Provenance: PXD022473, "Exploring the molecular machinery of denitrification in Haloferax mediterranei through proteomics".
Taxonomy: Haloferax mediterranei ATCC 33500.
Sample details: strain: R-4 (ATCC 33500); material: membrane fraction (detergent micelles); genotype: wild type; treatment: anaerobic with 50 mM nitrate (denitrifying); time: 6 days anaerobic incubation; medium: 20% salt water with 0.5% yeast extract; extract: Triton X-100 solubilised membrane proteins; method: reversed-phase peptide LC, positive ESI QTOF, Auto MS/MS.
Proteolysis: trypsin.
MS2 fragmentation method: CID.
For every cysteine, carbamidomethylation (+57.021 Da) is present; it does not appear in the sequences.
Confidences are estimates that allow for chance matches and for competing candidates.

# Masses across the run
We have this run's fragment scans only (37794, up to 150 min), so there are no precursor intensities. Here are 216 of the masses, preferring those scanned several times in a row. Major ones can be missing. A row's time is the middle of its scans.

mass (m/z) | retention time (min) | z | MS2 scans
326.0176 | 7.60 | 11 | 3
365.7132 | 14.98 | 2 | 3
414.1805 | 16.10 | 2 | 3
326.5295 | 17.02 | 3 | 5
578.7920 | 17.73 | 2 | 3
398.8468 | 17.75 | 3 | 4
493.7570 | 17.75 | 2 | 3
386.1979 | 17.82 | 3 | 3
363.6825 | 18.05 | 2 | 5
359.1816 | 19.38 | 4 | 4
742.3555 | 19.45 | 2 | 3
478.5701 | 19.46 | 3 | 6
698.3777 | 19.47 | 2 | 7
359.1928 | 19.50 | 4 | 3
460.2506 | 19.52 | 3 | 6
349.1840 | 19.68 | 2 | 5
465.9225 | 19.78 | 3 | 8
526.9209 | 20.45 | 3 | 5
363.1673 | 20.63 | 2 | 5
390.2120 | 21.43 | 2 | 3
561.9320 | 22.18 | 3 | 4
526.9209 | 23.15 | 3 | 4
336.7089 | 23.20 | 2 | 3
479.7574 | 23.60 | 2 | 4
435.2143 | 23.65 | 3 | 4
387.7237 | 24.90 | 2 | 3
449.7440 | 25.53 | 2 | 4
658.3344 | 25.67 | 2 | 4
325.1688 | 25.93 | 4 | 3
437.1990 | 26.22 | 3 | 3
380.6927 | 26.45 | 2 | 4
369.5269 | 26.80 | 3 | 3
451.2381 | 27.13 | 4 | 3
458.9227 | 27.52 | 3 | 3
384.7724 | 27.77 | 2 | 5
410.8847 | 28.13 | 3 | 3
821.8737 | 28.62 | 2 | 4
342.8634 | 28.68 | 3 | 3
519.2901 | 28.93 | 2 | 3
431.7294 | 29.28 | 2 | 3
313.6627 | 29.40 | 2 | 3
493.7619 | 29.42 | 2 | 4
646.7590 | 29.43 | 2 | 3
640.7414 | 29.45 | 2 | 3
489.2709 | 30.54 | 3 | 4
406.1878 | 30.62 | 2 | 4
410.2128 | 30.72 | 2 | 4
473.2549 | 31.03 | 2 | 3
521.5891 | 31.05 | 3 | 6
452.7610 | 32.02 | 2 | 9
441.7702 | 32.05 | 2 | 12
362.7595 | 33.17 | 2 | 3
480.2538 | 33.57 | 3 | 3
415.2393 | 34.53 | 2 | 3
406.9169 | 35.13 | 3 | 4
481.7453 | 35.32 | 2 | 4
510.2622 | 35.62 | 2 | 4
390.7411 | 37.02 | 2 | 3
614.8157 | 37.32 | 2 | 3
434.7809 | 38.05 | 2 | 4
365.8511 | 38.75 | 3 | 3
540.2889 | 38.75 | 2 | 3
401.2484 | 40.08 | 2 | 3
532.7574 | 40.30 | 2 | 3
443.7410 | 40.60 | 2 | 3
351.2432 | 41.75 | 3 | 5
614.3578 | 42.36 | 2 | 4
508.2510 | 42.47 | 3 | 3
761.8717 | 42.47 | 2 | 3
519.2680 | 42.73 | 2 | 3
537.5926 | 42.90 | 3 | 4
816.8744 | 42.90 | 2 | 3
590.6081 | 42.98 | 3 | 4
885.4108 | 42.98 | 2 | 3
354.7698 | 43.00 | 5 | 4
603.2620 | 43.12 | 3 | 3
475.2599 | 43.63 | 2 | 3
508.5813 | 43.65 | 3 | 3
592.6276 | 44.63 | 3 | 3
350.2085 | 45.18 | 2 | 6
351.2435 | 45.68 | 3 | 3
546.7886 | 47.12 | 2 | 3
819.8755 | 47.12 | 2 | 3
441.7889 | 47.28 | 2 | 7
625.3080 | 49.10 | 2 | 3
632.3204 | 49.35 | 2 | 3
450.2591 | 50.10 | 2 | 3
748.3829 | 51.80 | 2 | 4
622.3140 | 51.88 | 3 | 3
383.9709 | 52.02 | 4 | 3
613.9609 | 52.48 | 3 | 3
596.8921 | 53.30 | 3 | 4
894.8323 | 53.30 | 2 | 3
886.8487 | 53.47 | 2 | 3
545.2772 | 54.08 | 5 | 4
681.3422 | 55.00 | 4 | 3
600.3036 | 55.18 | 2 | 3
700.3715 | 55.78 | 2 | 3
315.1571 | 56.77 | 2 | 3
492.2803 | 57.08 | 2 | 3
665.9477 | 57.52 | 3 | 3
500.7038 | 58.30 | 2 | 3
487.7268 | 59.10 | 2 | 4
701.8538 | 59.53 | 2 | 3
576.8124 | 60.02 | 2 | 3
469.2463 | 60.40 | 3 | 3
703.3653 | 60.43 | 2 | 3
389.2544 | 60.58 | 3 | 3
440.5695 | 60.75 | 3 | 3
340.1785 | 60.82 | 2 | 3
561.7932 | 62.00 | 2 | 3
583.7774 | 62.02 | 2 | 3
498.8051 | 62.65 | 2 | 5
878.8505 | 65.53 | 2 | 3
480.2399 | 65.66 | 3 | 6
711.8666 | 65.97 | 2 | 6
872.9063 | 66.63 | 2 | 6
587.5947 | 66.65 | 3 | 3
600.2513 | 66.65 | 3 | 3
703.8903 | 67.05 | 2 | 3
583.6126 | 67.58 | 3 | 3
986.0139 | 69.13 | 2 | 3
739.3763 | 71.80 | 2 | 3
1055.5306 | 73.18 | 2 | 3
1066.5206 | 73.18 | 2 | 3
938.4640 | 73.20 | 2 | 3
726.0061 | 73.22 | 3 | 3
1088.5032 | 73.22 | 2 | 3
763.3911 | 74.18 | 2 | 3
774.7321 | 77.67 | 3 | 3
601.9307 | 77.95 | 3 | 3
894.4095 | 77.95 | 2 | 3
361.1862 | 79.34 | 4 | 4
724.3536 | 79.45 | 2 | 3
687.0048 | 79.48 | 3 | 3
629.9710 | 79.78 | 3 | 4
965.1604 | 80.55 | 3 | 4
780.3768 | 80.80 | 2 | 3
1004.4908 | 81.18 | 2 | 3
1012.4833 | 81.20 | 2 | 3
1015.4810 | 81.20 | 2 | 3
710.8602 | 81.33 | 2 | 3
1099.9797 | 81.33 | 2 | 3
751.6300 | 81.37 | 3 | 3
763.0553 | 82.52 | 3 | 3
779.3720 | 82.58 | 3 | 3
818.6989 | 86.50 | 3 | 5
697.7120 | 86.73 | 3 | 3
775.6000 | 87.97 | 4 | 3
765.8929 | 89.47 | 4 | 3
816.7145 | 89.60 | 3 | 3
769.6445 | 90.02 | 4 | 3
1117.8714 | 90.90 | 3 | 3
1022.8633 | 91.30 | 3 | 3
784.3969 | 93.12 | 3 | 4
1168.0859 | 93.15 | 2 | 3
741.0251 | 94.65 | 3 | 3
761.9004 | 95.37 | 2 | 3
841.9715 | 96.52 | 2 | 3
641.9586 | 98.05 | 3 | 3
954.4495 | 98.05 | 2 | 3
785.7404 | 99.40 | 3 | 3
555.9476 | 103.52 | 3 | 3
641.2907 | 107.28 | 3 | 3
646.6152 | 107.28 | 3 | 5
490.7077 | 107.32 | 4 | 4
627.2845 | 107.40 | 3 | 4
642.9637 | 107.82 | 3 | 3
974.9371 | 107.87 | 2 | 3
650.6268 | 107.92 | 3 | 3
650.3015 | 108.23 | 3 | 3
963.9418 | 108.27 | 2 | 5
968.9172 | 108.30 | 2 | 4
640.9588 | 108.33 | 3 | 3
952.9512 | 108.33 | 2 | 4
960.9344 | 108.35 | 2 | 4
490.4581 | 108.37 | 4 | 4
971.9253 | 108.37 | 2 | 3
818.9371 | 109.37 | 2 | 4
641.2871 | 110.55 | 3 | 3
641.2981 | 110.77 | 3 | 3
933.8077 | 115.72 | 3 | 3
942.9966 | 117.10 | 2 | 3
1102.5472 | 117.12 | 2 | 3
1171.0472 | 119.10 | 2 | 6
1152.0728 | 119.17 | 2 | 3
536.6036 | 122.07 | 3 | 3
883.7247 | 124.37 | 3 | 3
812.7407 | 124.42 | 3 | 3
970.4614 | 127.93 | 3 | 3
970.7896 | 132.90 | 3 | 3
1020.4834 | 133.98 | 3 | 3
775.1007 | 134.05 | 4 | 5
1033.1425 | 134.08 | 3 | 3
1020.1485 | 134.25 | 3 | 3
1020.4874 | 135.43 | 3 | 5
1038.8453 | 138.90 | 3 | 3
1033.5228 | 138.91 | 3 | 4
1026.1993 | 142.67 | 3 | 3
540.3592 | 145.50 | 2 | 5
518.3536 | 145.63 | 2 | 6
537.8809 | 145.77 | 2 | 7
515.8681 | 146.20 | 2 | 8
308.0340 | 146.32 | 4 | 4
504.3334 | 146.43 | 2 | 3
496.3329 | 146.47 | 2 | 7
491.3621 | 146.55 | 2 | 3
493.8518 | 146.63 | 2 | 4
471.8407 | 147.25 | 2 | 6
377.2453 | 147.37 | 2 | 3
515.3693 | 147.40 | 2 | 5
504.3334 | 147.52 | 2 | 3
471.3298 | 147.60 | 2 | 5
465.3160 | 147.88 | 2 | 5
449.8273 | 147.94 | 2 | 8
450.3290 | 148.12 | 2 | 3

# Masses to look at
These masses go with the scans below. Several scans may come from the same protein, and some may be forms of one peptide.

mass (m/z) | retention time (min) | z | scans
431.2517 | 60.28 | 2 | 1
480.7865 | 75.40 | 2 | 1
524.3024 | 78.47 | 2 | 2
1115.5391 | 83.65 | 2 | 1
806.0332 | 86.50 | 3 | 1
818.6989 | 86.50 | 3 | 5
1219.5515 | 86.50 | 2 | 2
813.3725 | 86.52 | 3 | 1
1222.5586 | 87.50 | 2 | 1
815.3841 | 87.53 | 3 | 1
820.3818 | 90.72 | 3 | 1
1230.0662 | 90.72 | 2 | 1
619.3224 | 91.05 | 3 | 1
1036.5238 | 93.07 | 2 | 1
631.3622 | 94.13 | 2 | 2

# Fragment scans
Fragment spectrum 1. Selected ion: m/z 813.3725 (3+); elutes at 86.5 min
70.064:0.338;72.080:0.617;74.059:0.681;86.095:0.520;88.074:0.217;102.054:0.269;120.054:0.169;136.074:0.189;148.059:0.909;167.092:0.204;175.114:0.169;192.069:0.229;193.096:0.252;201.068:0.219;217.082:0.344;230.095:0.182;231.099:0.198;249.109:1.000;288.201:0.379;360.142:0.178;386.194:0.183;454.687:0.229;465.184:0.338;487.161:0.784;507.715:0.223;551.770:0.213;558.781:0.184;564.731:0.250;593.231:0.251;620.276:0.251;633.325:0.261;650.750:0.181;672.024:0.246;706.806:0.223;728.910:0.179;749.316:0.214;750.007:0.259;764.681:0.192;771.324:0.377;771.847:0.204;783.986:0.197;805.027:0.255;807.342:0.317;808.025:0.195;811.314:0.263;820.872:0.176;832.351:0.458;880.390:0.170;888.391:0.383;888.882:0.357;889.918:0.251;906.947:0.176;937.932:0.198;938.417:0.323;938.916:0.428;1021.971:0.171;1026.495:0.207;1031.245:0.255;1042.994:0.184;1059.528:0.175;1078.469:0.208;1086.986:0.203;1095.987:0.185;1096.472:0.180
Match: unidentified

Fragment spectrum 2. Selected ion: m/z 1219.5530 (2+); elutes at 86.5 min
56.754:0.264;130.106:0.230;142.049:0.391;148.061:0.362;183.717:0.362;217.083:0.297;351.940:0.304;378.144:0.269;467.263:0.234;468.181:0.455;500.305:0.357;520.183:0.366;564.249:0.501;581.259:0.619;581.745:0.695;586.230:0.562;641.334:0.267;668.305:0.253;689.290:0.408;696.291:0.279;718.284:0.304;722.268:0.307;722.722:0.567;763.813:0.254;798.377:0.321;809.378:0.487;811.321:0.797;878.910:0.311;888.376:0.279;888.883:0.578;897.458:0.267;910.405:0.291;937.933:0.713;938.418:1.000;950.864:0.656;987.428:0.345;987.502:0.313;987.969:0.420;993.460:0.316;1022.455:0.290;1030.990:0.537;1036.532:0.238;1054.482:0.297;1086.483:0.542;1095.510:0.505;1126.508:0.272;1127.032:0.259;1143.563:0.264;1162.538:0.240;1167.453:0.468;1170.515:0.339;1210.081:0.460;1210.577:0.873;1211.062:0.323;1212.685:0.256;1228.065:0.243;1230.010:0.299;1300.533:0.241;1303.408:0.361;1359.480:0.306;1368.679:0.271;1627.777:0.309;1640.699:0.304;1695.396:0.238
Match: unassigned

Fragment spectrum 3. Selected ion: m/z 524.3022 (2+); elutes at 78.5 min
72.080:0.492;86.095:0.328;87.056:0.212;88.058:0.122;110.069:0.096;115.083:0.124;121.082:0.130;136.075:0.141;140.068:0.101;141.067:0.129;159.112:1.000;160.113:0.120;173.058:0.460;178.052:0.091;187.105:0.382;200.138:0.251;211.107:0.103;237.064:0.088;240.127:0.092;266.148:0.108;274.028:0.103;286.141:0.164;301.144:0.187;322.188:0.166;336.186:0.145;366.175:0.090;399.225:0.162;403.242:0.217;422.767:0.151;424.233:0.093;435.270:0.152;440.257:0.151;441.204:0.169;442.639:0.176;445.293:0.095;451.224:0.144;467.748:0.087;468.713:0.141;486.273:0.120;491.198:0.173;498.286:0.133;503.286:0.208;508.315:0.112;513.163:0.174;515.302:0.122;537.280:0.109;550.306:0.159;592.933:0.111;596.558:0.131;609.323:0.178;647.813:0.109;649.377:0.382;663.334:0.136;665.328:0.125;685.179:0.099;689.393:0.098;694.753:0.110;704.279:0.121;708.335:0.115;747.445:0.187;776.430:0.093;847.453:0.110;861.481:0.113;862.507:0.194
Match: SVNLQALFR
Certainty: doubtful, 30%
Competing matches: none of these (leaning, 70%)
Protein: Uncharacterized protein (HFX_5226, I3R9Z8), if the peptide is right
Peaks accounted for:
y2 322.188
y3 435.270
y6 747.445
y7 861.481
b2 187.105
b3 301.144
a2 159.112
prec-H2O 2+ 515.302
immonium V 72.080
immonium L/I 86.095
immonium N 87.056
a2 isotope 160.113

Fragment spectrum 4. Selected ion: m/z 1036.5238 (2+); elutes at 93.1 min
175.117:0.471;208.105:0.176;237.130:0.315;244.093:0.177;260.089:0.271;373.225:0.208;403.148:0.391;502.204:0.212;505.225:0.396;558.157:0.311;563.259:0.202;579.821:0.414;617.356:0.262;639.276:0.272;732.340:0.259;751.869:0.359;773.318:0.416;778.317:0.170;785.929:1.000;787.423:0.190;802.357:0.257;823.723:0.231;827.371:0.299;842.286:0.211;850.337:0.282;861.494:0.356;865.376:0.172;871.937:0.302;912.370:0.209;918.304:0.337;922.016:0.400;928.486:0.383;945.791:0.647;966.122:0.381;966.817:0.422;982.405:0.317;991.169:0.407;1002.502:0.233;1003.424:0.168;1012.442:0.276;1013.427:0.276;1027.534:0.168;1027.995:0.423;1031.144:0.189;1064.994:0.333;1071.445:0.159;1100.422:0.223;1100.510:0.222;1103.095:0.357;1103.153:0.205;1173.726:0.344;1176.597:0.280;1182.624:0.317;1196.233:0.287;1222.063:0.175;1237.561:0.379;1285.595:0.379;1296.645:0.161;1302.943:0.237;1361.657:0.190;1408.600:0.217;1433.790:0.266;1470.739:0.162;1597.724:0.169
Match: TDADVHGDTISVNLQALFR
Certainty: fairly confident, 85%
Competing matches: none of these (doubtful, 15%)
Protein: Uncharacterized protein (HFX_5226, I3R9Z8)
Peaks accounted for:
y1 175.117
y7 861.494
y13 1433.790
y14 2+ 785.929
y17 2+ 928.486
b4 403.148
b6 639.276
b9 912.370
prec-H2O 2+ 1027.534

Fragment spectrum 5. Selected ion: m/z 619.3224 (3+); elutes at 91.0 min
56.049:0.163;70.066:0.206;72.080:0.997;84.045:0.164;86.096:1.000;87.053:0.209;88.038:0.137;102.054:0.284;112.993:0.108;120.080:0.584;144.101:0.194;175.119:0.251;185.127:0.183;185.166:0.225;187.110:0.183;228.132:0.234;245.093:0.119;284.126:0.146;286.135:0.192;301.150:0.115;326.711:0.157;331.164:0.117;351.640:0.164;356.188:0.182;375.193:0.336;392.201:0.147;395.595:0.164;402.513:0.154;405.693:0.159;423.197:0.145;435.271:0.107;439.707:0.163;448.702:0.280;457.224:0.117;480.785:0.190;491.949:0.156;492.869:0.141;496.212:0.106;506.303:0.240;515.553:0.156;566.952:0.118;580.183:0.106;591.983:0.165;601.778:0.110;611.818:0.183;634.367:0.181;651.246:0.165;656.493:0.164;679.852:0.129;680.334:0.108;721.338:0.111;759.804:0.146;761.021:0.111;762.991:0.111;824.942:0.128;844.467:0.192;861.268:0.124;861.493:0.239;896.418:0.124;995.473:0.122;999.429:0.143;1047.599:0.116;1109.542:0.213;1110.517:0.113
Compared with scan 4, the neutral mass is about 216.09 Da lighter. Shared peaks include scan 4's y1 and y7. Shifted by that mass: scan 4's b6 to 423.197 (b4 here).
Match: ADVHGDTISVNLQALFR
Certainty: fairly confident, 90%
Protein: Uncharacterized protein (HFX_5226, I3R9Z8)
Peaks accounted for:
y1 175.119
y3 435.271
y4 506.303
y5 634.367
y7 861.493
y8 2+ 480.785
y9 1047.599
b3 286.135
b4 423.197
b9 896.418
b9 2+ 448.702
b10 995.473
b11 1109.542
b12 2+ 611.818
y7-NH3 844.467
b9-H2O 2+ 439.707
internal-AL 185.127
internal-NL 228.132
internal-SVN 301.150
immonium V 72.080
immonium Q-NH3 84.045
immonium L/I 86.096
immonium D 88.038
immonium F 120.080

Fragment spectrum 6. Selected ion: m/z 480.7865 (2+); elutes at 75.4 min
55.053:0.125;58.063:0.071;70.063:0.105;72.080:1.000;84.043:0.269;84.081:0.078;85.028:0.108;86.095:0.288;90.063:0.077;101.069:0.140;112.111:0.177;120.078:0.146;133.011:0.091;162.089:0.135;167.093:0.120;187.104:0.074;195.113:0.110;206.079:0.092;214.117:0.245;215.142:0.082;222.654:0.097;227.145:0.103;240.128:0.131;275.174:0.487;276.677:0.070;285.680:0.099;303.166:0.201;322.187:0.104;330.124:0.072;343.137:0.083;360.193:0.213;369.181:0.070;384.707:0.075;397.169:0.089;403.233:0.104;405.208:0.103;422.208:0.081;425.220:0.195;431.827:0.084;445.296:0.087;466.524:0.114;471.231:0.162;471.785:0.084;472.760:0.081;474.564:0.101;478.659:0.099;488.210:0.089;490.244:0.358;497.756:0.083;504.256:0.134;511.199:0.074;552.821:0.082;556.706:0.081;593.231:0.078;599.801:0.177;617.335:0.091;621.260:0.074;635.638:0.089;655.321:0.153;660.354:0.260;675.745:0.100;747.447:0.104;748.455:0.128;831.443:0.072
Match: none found

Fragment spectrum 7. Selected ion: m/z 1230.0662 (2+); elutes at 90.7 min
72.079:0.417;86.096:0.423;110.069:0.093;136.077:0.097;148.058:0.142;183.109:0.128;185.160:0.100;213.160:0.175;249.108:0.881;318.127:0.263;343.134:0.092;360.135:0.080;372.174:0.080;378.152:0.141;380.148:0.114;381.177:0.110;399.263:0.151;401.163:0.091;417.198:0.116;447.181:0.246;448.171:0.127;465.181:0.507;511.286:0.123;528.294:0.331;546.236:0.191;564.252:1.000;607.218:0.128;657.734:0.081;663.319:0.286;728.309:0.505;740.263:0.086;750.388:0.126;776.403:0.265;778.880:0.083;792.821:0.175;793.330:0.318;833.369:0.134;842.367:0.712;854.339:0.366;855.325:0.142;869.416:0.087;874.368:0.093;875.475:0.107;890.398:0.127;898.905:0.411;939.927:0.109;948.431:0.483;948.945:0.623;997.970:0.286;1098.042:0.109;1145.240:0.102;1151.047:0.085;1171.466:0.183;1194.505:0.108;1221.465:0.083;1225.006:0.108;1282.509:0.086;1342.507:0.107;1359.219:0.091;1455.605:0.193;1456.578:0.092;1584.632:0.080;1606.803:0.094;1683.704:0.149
Match: unidentified

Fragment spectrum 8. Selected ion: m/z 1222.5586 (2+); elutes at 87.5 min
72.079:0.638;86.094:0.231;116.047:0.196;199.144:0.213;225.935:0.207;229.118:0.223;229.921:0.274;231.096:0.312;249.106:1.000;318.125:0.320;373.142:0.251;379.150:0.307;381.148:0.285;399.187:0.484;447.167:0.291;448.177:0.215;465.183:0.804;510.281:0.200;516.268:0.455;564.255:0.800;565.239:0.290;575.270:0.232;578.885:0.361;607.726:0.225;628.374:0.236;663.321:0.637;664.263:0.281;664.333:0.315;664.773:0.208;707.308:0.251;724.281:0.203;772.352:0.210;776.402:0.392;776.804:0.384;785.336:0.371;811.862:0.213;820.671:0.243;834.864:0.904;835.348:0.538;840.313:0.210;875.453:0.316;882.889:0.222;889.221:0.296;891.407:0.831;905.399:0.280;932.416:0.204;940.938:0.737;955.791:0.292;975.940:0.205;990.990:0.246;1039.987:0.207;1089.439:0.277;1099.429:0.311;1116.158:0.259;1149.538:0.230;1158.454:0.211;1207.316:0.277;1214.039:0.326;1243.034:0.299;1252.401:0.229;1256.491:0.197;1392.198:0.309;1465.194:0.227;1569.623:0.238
Match: DAS(fo)GHIDDPYGGNIEVLVVSETE
Certainty: doubtful, 30%
Competing matches: none of these (leaning, 70%)
Protein: Uncharacterized protein (HFX_5226, I3R9Z8), if the peptide is right
Peaks accounted for:
y2 249.106
y4 465.183
y5 564.255
y6 663.321
y7 776.402
b7 724.281
b10 1099.429
b13 2+ 664.263
b15 1569.623
b15 2+ 785.336
b16 2+ 834.864
b17 2+ 891.407
b18 2+ 940.938
y2-H2O 231.096
y4-H2O 447.167
b15-NH3 2+ 776.804
b17-NH3 2+ 882.889
b18-NH3 2+ 932.416
prec-NH3 2+ 1214.039
internal-VV 199.144
internal-ID 229.118
immonium V 72.079
immonium L/I 86.094

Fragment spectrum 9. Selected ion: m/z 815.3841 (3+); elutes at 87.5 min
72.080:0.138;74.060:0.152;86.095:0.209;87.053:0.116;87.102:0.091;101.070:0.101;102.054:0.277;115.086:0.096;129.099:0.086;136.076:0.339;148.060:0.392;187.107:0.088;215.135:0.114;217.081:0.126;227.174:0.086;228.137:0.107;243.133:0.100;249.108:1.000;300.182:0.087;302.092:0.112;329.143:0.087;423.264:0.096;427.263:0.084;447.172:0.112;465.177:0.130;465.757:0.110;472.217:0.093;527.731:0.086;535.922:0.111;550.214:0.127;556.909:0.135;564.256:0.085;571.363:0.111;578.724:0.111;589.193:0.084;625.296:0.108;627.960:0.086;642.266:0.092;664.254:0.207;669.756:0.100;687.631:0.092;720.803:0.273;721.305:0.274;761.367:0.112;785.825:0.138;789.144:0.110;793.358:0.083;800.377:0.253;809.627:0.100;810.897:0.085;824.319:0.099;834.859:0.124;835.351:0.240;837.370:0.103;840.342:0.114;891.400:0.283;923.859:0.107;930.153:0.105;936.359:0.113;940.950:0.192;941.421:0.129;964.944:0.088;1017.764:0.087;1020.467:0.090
Match: DAS(fo)GHIDDPYGGNIEVLVVSETE
Certainty: tentative, 50%
Competing matches: (fo)-DASGHIDDPYGGNIEVLVVSETE (doubtful, 20%); none of these (doubtful, 30%)
Positional isomers that this scan does not fully resolve.
Protein: Uncharacterized protein (HFX_5226, I3R9Z8), if the peptide is right
Fragments explained for the leading candidate:
y1 148.060
y2 249.108
y4 465.177
y5 564.256
b9 936.359
b10 2+ 550.214
b11 2+ 578.724
b13 2+ 664.254
b14 2+ 720.803
b16 2+ 834.859
b17 2+ 891.400
b18 2+ 940.950
y4-H2O 447.172
internal-VS 187.107
internal-SE 217.081
internal-IE 243.133
immonium V 72.080
immonium T 74.060
immonium L/I 86.095
immonium E 102.054
immonium Y 136.076
b14 2+ isotope 721.305

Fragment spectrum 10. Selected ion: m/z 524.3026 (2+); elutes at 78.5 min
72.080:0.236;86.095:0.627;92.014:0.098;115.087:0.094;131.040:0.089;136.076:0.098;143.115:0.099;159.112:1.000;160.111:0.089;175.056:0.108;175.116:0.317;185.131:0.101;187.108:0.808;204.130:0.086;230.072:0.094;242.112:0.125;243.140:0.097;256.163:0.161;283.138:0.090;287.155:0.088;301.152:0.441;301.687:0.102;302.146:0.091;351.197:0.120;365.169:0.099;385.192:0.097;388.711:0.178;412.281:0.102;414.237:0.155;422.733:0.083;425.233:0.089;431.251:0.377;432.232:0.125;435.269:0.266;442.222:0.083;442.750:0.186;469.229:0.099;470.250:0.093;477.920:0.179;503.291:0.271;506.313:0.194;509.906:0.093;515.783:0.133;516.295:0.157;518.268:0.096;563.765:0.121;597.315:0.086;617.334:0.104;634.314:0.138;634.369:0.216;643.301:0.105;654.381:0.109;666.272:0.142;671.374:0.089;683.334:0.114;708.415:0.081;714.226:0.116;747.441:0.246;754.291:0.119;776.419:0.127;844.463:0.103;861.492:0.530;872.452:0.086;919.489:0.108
Against scan 5, the neutral mass is about 808.35 Da lighter. Recurring here: that scan's y1, y3, y4, y5 and y7.
Match: SVNLQALFR
Certainty: confident, 99%
Protein: Uncharacterized protein (HFX_5226, I3R9Z8)
Peaks accounted for:
y1 175.116
y3 435.269
y4 506.313
y5 634.369
y6 747.441
y7 861.492
y7 2+ 431.251
b2 187.108
b3 301.152
b4 414.237
y5-NH3 617.334
y7-NH3 844.463
y7-NH3 2+ 422.733
b3-H2O 283.138
b7-H2O 708.415
a2 159.112
prec-NH3 2+ 515.783
immonium V 72.080
immonium L/I 86.095

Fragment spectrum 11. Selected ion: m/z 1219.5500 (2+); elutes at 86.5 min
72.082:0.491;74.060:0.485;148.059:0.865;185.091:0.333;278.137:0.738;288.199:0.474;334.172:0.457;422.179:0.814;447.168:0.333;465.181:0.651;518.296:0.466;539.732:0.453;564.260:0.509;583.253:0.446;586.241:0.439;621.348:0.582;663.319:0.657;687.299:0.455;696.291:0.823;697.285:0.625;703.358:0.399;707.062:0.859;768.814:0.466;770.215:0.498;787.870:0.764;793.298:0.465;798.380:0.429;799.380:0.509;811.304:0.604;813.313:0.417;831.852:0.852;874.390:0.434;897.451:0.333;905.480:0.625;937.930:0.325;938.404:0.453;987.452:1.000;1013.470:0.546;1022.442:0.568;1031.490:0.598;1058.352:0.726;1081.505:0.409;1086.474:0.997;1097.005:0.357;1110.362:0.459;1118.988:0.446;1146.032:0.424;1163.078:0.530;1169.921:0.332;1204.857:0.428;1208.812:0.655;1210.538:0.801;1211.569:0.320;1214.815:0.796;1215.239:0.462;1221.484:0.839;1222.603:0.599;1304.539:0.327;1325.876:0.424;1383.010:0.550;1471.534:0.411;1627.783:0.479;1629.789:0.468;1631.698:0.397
Match: unassigned

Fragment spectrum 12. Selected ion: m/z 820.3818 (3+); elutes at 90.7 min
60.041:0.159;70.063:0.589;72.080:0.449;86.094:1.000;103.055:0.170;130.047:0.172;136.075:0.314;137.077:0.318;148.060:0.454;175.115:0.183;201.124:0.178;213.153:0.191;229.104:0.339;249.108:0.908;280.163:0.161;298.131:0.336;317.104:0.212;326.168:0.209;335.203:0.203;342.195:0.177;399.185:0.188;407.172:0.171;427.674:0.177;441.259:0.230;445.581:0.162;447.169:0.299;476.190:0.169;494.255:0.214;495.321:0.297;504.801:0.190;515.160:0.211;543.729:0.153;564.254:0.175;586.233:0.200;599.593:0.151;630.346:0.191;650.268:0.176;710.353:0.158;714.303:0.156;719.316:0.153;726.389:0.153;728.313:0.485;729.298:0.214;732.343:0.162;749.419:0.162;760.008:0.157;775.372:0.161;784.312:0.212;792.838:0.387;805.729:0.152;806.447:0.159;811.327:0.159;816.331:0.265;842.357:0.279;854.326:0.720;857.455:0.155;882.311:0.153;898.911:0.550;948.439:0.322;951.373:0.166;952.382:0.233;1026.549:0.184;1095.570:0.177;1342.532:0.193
Match: no peptide assigned

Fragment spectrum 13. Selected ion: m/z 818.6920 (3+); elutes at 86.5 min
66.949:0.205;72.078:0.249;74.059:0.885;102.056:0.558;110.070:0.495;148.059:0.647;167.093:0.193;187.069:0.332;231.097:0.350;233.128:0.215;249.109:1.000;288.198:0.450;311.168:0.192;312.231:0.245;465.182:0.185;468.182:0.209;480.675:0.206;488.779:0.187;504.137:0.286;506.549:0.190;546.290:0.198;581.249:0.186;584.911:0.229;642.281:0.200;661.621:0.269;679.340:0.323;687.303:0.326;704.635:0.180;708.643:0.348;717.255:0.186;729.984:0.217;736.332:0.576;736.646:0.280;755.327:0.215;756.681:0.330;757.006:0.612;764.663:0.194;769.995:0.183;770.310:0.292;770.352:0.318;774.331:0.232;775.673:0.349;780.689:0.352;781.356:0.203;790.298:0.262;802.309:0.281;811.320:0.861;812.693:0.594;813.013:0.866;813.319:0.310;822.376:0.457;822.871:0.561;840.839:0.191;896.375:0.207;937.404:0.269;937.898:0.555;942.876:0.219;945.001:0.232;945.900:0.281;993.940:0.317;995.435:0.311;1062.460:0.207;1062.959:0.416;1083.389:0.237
Match: DASGHIDDPYGGNIEVLVVSETE, carrying a calcium ion in place of two protons (+37.947 Da) at an undetermined site
Certainty: tentative, 40%
Competing matches: none of these (tentative, 60%)
Protein: Uncharacterized protein (HFX_5226, I3R9Z8), if the peptide is right
Peaks accounted for:
y1 148.059
y2 249.109
y4 465.182
y19 2+ 1062.460
b2 187.069
b5 468.182
b8 811.320
b15 2+ 790.298
b17 2+ 896.375
b18 2+ 945.900
b19 2+ 995.435
y2-H2O 231.097
b18-NH3 2+ 937.404
prec-H2O 3+ 812.693
prec-NH3 3+ 813.013
immonium V 72.078
immonium T 74.059
immonium E 102.056
immonium H 110.070
b18-NH3 2+ isotope 937.898
y19 2+ isotope 1062.959

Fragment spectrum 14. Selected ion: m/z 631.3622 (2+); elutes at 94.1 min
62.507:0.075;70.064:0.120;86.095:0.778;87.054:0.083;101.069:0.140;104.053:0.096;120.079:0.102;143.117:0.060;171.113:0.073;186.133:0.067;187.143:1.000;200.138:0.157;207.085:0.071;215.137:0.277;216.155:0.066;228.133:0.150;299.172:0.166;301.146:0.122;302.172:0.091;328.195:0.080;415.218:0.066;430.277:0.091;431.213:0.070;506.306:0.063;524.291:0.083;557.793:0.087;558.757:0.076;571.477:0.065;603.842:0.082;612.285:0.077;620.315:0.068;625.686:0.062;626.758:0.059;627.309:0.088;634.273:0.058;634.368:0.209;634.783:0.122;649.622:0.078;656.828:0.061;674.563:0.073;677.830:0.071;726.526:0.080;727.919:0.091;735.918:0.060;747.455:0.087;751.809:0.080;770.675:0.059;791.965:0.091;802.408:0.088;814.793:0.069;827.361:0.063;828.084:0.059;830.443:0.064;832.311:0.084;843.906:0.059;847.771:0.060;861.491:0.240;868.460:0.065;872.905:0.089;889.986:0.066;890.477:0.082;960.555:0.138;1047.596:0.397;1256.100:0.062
Relative to scan 10, the neutral mass is about 214.12 Da heavier. Shared peaks include that scan's y4, y5, y6 and y7.
Match: TISVNLQALFR
Certainty: fairly confident, 90%
Protein: Uncharacterized protein (HFX_5226, I3R9Z8)
Peaks accounted for:
y4 506.306
y5 634.368
y6 747.455
y7 861.491
y8 960.555
y9 1047.596
y9 2+ 524.291
b2 215.137
b3 302.172
a2 187.143
internal-NL-CO 200.138
internal-NL 228.133
immonium L/I 86.095
immonium N 87.054
immonium Q 101.069
immonium F 120.079

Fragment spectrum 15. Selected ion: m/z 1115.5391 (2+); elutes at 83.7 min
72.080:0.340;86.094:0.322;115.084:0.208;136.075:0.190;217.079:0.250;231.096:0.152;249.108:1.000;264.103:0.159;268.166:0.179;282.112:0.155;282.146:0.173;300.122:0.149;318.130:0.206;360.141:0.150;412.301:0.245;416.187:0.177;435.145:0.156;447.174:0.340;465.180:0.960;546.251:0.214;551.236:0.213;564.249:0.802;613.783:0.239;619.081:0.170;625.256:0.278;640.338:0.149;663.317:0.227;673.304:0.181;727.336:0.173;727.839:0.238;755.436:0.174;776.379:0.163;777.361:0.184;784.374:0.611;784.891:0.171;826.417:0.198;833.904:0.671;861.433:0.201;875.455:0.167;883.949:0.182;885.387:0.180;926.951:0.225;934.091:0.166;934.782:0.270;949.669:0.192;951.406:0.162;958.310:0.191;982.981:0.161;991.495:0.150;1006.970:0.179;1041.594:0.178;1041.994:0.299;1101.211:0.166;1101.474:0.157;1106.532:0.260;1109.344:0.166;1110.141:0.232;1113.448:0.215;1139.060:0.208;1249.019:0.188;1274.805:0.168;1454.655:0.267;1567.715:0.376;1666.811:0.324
Match: SGHIDDPYGGNIEVLVVSETE
Certainty: confident, 99%
Protein: Uncharacterized protein (HFX_5226, I3R9Z8)
Peaks accounted for:
y2 249.108
y4 465.180
y5 564.249
y6 663.317
y8 875.455
b6 625.256
b8 885.387
b11 1113.448
b12 2+ 613.783
b14 1454.655
b14 2+ 727.839
b15 1567.715
b15 2+ 784.374
b16 1666.811
b16 2+ 833.904
b18 2+ 926.951
b19 2+ 991.495
b20 2+ 1041.994
y2-H2O 231.096
y3-H2O 360.141
y4-H2O 447.174
y5-H2O 546.251
b19-NH3 2+ 982.981
prec-H2O 2+ 1106.532
internal-SET 318.130
immonium V 72.080
immonium L/I 86.094
immonium Y 136.075

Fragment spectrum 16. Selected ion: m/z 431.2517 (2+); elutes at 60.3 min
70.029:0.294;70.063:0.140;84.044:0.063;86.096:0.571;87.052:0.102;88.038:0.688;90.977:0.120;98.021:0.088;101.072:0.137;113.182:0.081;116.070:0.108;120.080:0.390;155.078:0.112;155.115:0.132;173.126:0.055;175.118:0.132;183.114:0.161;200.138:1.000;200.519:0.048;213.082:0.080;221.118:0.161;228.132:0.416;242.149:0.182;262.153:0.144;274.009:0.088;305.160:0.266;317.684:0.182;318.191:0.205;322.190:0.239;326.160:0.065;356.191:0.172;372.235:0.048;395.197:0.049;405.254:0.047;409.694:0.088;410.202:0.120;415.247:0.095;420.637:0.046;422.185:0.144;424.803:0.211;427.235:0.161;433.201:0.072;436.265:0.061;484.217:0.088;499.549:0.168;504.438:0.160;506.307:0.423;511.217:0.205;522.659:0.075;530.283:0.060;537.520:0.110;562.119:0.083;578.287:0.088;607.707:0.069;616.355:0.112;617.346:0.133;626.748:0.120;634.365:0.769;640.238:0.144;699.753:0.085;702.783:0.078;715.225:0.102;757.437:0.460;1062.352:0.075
Against scan 10, the neutral mass is about 186.10 Da lighter. The peaks in common include that scan's y1, y4 and y5. Moved by the same mass: that scan's b4 to 228.132 (b2 here).
Match: NLQALFR
Certainty: fairly confident, 95%
Protein: Uncharacterized protein (HFX_5226, I3R9Z8)
Peaks accounted for:
y1 175.118
y2 322.190
y4 506.307
y5 634.365
y5 2+ 317.684
b2 228.132
b3 356.191
b4 427.235
y2-NH3 305.160
y5-NH3 617.346
b4-NH3 410.202
a2 200.138
internal-LQ 242.149
immonium Q-NH3 84.044
immonium L/I 86.096
immonium Q 101.072
immonium F 120.080

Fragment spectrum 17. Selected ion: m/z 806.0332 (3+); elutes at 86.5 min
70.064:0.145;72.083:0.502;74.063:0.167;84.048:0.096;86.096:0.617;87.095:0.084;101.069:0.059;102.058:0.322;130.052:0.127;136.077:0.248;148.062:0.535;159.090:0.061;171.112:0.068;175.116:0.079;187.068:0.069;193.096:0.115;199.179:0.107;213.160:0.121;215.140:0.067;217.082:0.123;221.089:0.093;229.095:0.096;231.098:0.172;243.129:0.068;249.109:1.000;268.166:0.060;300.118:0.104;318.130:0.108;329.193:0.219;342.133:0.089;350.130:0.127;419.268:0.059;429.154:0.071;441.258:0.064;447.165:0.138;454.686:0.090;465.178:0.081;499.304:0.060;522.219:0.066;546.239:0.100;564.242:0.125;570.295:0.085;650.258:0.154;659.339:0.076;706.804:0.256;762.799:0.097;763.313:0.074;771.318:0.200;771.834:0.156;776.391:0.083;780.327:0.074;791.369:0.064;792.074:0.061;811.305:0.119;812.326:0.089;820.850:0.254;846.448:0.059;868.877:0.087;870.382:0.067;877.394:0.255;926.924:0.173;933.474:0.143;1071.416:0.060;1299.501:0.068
Compared with scan 15, this peptide measures about 186.01 Da heavier. Shared peaks include that scan's y2, y4 and y5. Moved by the same mass, divided by the ion's charge: scan 15's b8 to 1071.416 (b10 here), b12 2+ to 706.804 (b14 2+ here), b14 2+ to 820.850 (b16 2+ here), b15 2+ to 877.394 (b17 2+ here), b16 2+ to 926.924 (b18 2+ here).
Match: DASGHIDDPYGGNIEVLVVSETE
Certainty: fairly confident, 90%
Protein: Uncharacterized protein (HFX_5226, I3R9Z8)
Peaks accounted for:
y1 148.062
y2 249.109
y4 465.178
y5 564.242
y7 776.391
b2 187.068
b8 811.305
b9 2+ 454.686
b10 1071.416
b13 1299.501
b13 2+ 650.258
b14 2+ 706.804
b15 2+ 771.318
b16 2+ 820.850
b17 2+ 877.394
b18 2+ 926.924
y1-H2O 130.052
y2-H2O 231.098
y4-H2O 447.165
y5-H2O 546.239
b15-NH3 2+ 762.799
b16-NH3 2+ 812.326
b17-NH3 2+ 868.877
internal-YG-CO 193.096
internal-YG 221.089
internal-IE 243.129
immonium P 70.064
immonium L/I 86.096
immonium Y 136.077

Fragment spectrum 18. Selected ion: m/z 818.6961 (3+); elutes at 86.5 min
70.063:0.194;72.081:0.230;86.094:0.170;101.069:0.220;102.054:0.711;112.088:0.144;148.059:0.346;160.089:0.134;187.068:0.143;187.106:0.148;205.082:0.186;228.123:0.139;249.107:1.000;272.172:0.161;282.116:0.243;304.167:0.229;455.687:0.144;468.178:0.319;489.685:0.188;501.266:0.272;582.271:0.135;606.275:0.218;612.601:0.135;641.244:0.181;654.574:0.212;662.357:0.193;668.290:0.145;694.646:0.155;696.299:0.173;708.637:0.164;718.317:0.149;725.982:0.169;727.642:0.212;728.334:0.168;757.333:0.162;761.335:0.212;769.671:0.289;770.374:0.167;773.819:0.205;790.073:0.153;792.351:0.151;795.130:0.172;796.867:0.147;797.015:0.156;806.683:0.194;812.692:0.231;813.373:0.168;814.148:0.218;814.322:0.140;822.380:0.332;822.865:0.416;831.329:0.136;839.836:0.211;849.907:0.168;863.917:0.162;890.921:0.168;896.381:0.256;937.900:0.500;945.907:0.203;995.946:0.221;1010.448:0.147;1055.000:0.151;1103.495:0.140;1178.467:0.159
Match: DASGHIDDPYGGNIEVLVVSETE with a potassium ion in place of a proton (+37.956 Da) (unlocalised)
Certainty: tentative, 40%
Competing matches: none of these (tentative, 60%)
Protein: Uncharacterized protein (HFX_5226, I3R9Z8), if the peptide is right
Peaks accounted for:
y1 148.059
y2 249.107
b2 187.068
b5 468.178
b7 696.299
b16 2+ 839.836
b17 2+ 896.381
b18 2+ 945.907
b21 2+ 1103.495
b13-H2O 2+ 641.244
b16-NH3 2+ 831.329
prec-H2O 3+ 812.692
internal-SGH 282.116
immonium P 70.063
immonium V 72.081
immonium L/I 86.094
immonium E 102.054

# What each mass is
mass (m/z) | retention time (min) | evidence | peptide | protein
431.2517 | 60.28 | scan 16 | NLQALFR | Uncharacterized protein (I3R9Z8)
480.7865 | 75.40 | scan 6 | not assigned | -
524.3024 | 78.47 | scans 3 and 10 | SVNLQALFR | Uncharacterized protein (I3R9Z8)
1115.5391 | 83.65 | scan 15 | SGHIDDPYGGNIEVLVVSETE | Uncharacterized protein (I3R9Z8)
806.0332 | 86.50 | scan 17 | DASGHIDDPYGGNIEVLVVSETE | Uncharacterized protein (I3R9Z8)
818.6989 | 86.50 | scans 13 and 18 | DASGHIDDPYGGNIEVLVVSETE + a calcium ion in place of two protons (+37.947 Da) (site open) (only a guess) | Uncharacterized protein (I3R9Z8), if the peptide is right
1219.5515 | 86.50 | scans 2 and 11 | not assigned | -
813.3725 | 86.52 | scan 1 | not assigned | -
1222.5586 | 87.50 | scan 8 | DAS(fo)GHIDDPYGGNIEVLVVSETE (only a guess) | Uncharacterized protein (I3R9Z8), if the peptide is right
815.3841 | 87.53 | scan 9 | DAS(fo)GHIDDPYGGNIEVLVVSETE (uncertain) | Uncharacterized protein (I3R9Z8), if the peptide is right
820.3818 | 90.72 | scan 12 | not assigned | -
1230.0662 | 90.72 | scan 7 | not assigned | -
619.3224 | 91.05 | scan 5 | ADVHGDTISVNLQALFR | Uncharacterized protein (I3R9Z8)
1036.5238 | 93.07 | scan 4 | TDADVHGDTISVNLQALFR | Uncharacterized protein (I3R9Z8)
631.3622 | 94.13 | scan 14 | TISVNLQALFR | Uncharacterized protein (I3R9Z8)

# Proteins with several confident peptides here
- Scans 4, 5, 10, 14, 15, 16 and 17: 7 peptides of Uncharacterized protein (HFX_5226, I3R9Z8). These scans cover residues 60-101 of its 101 residues. Scans 3, 8, 9, 13 and 18 may belong here too.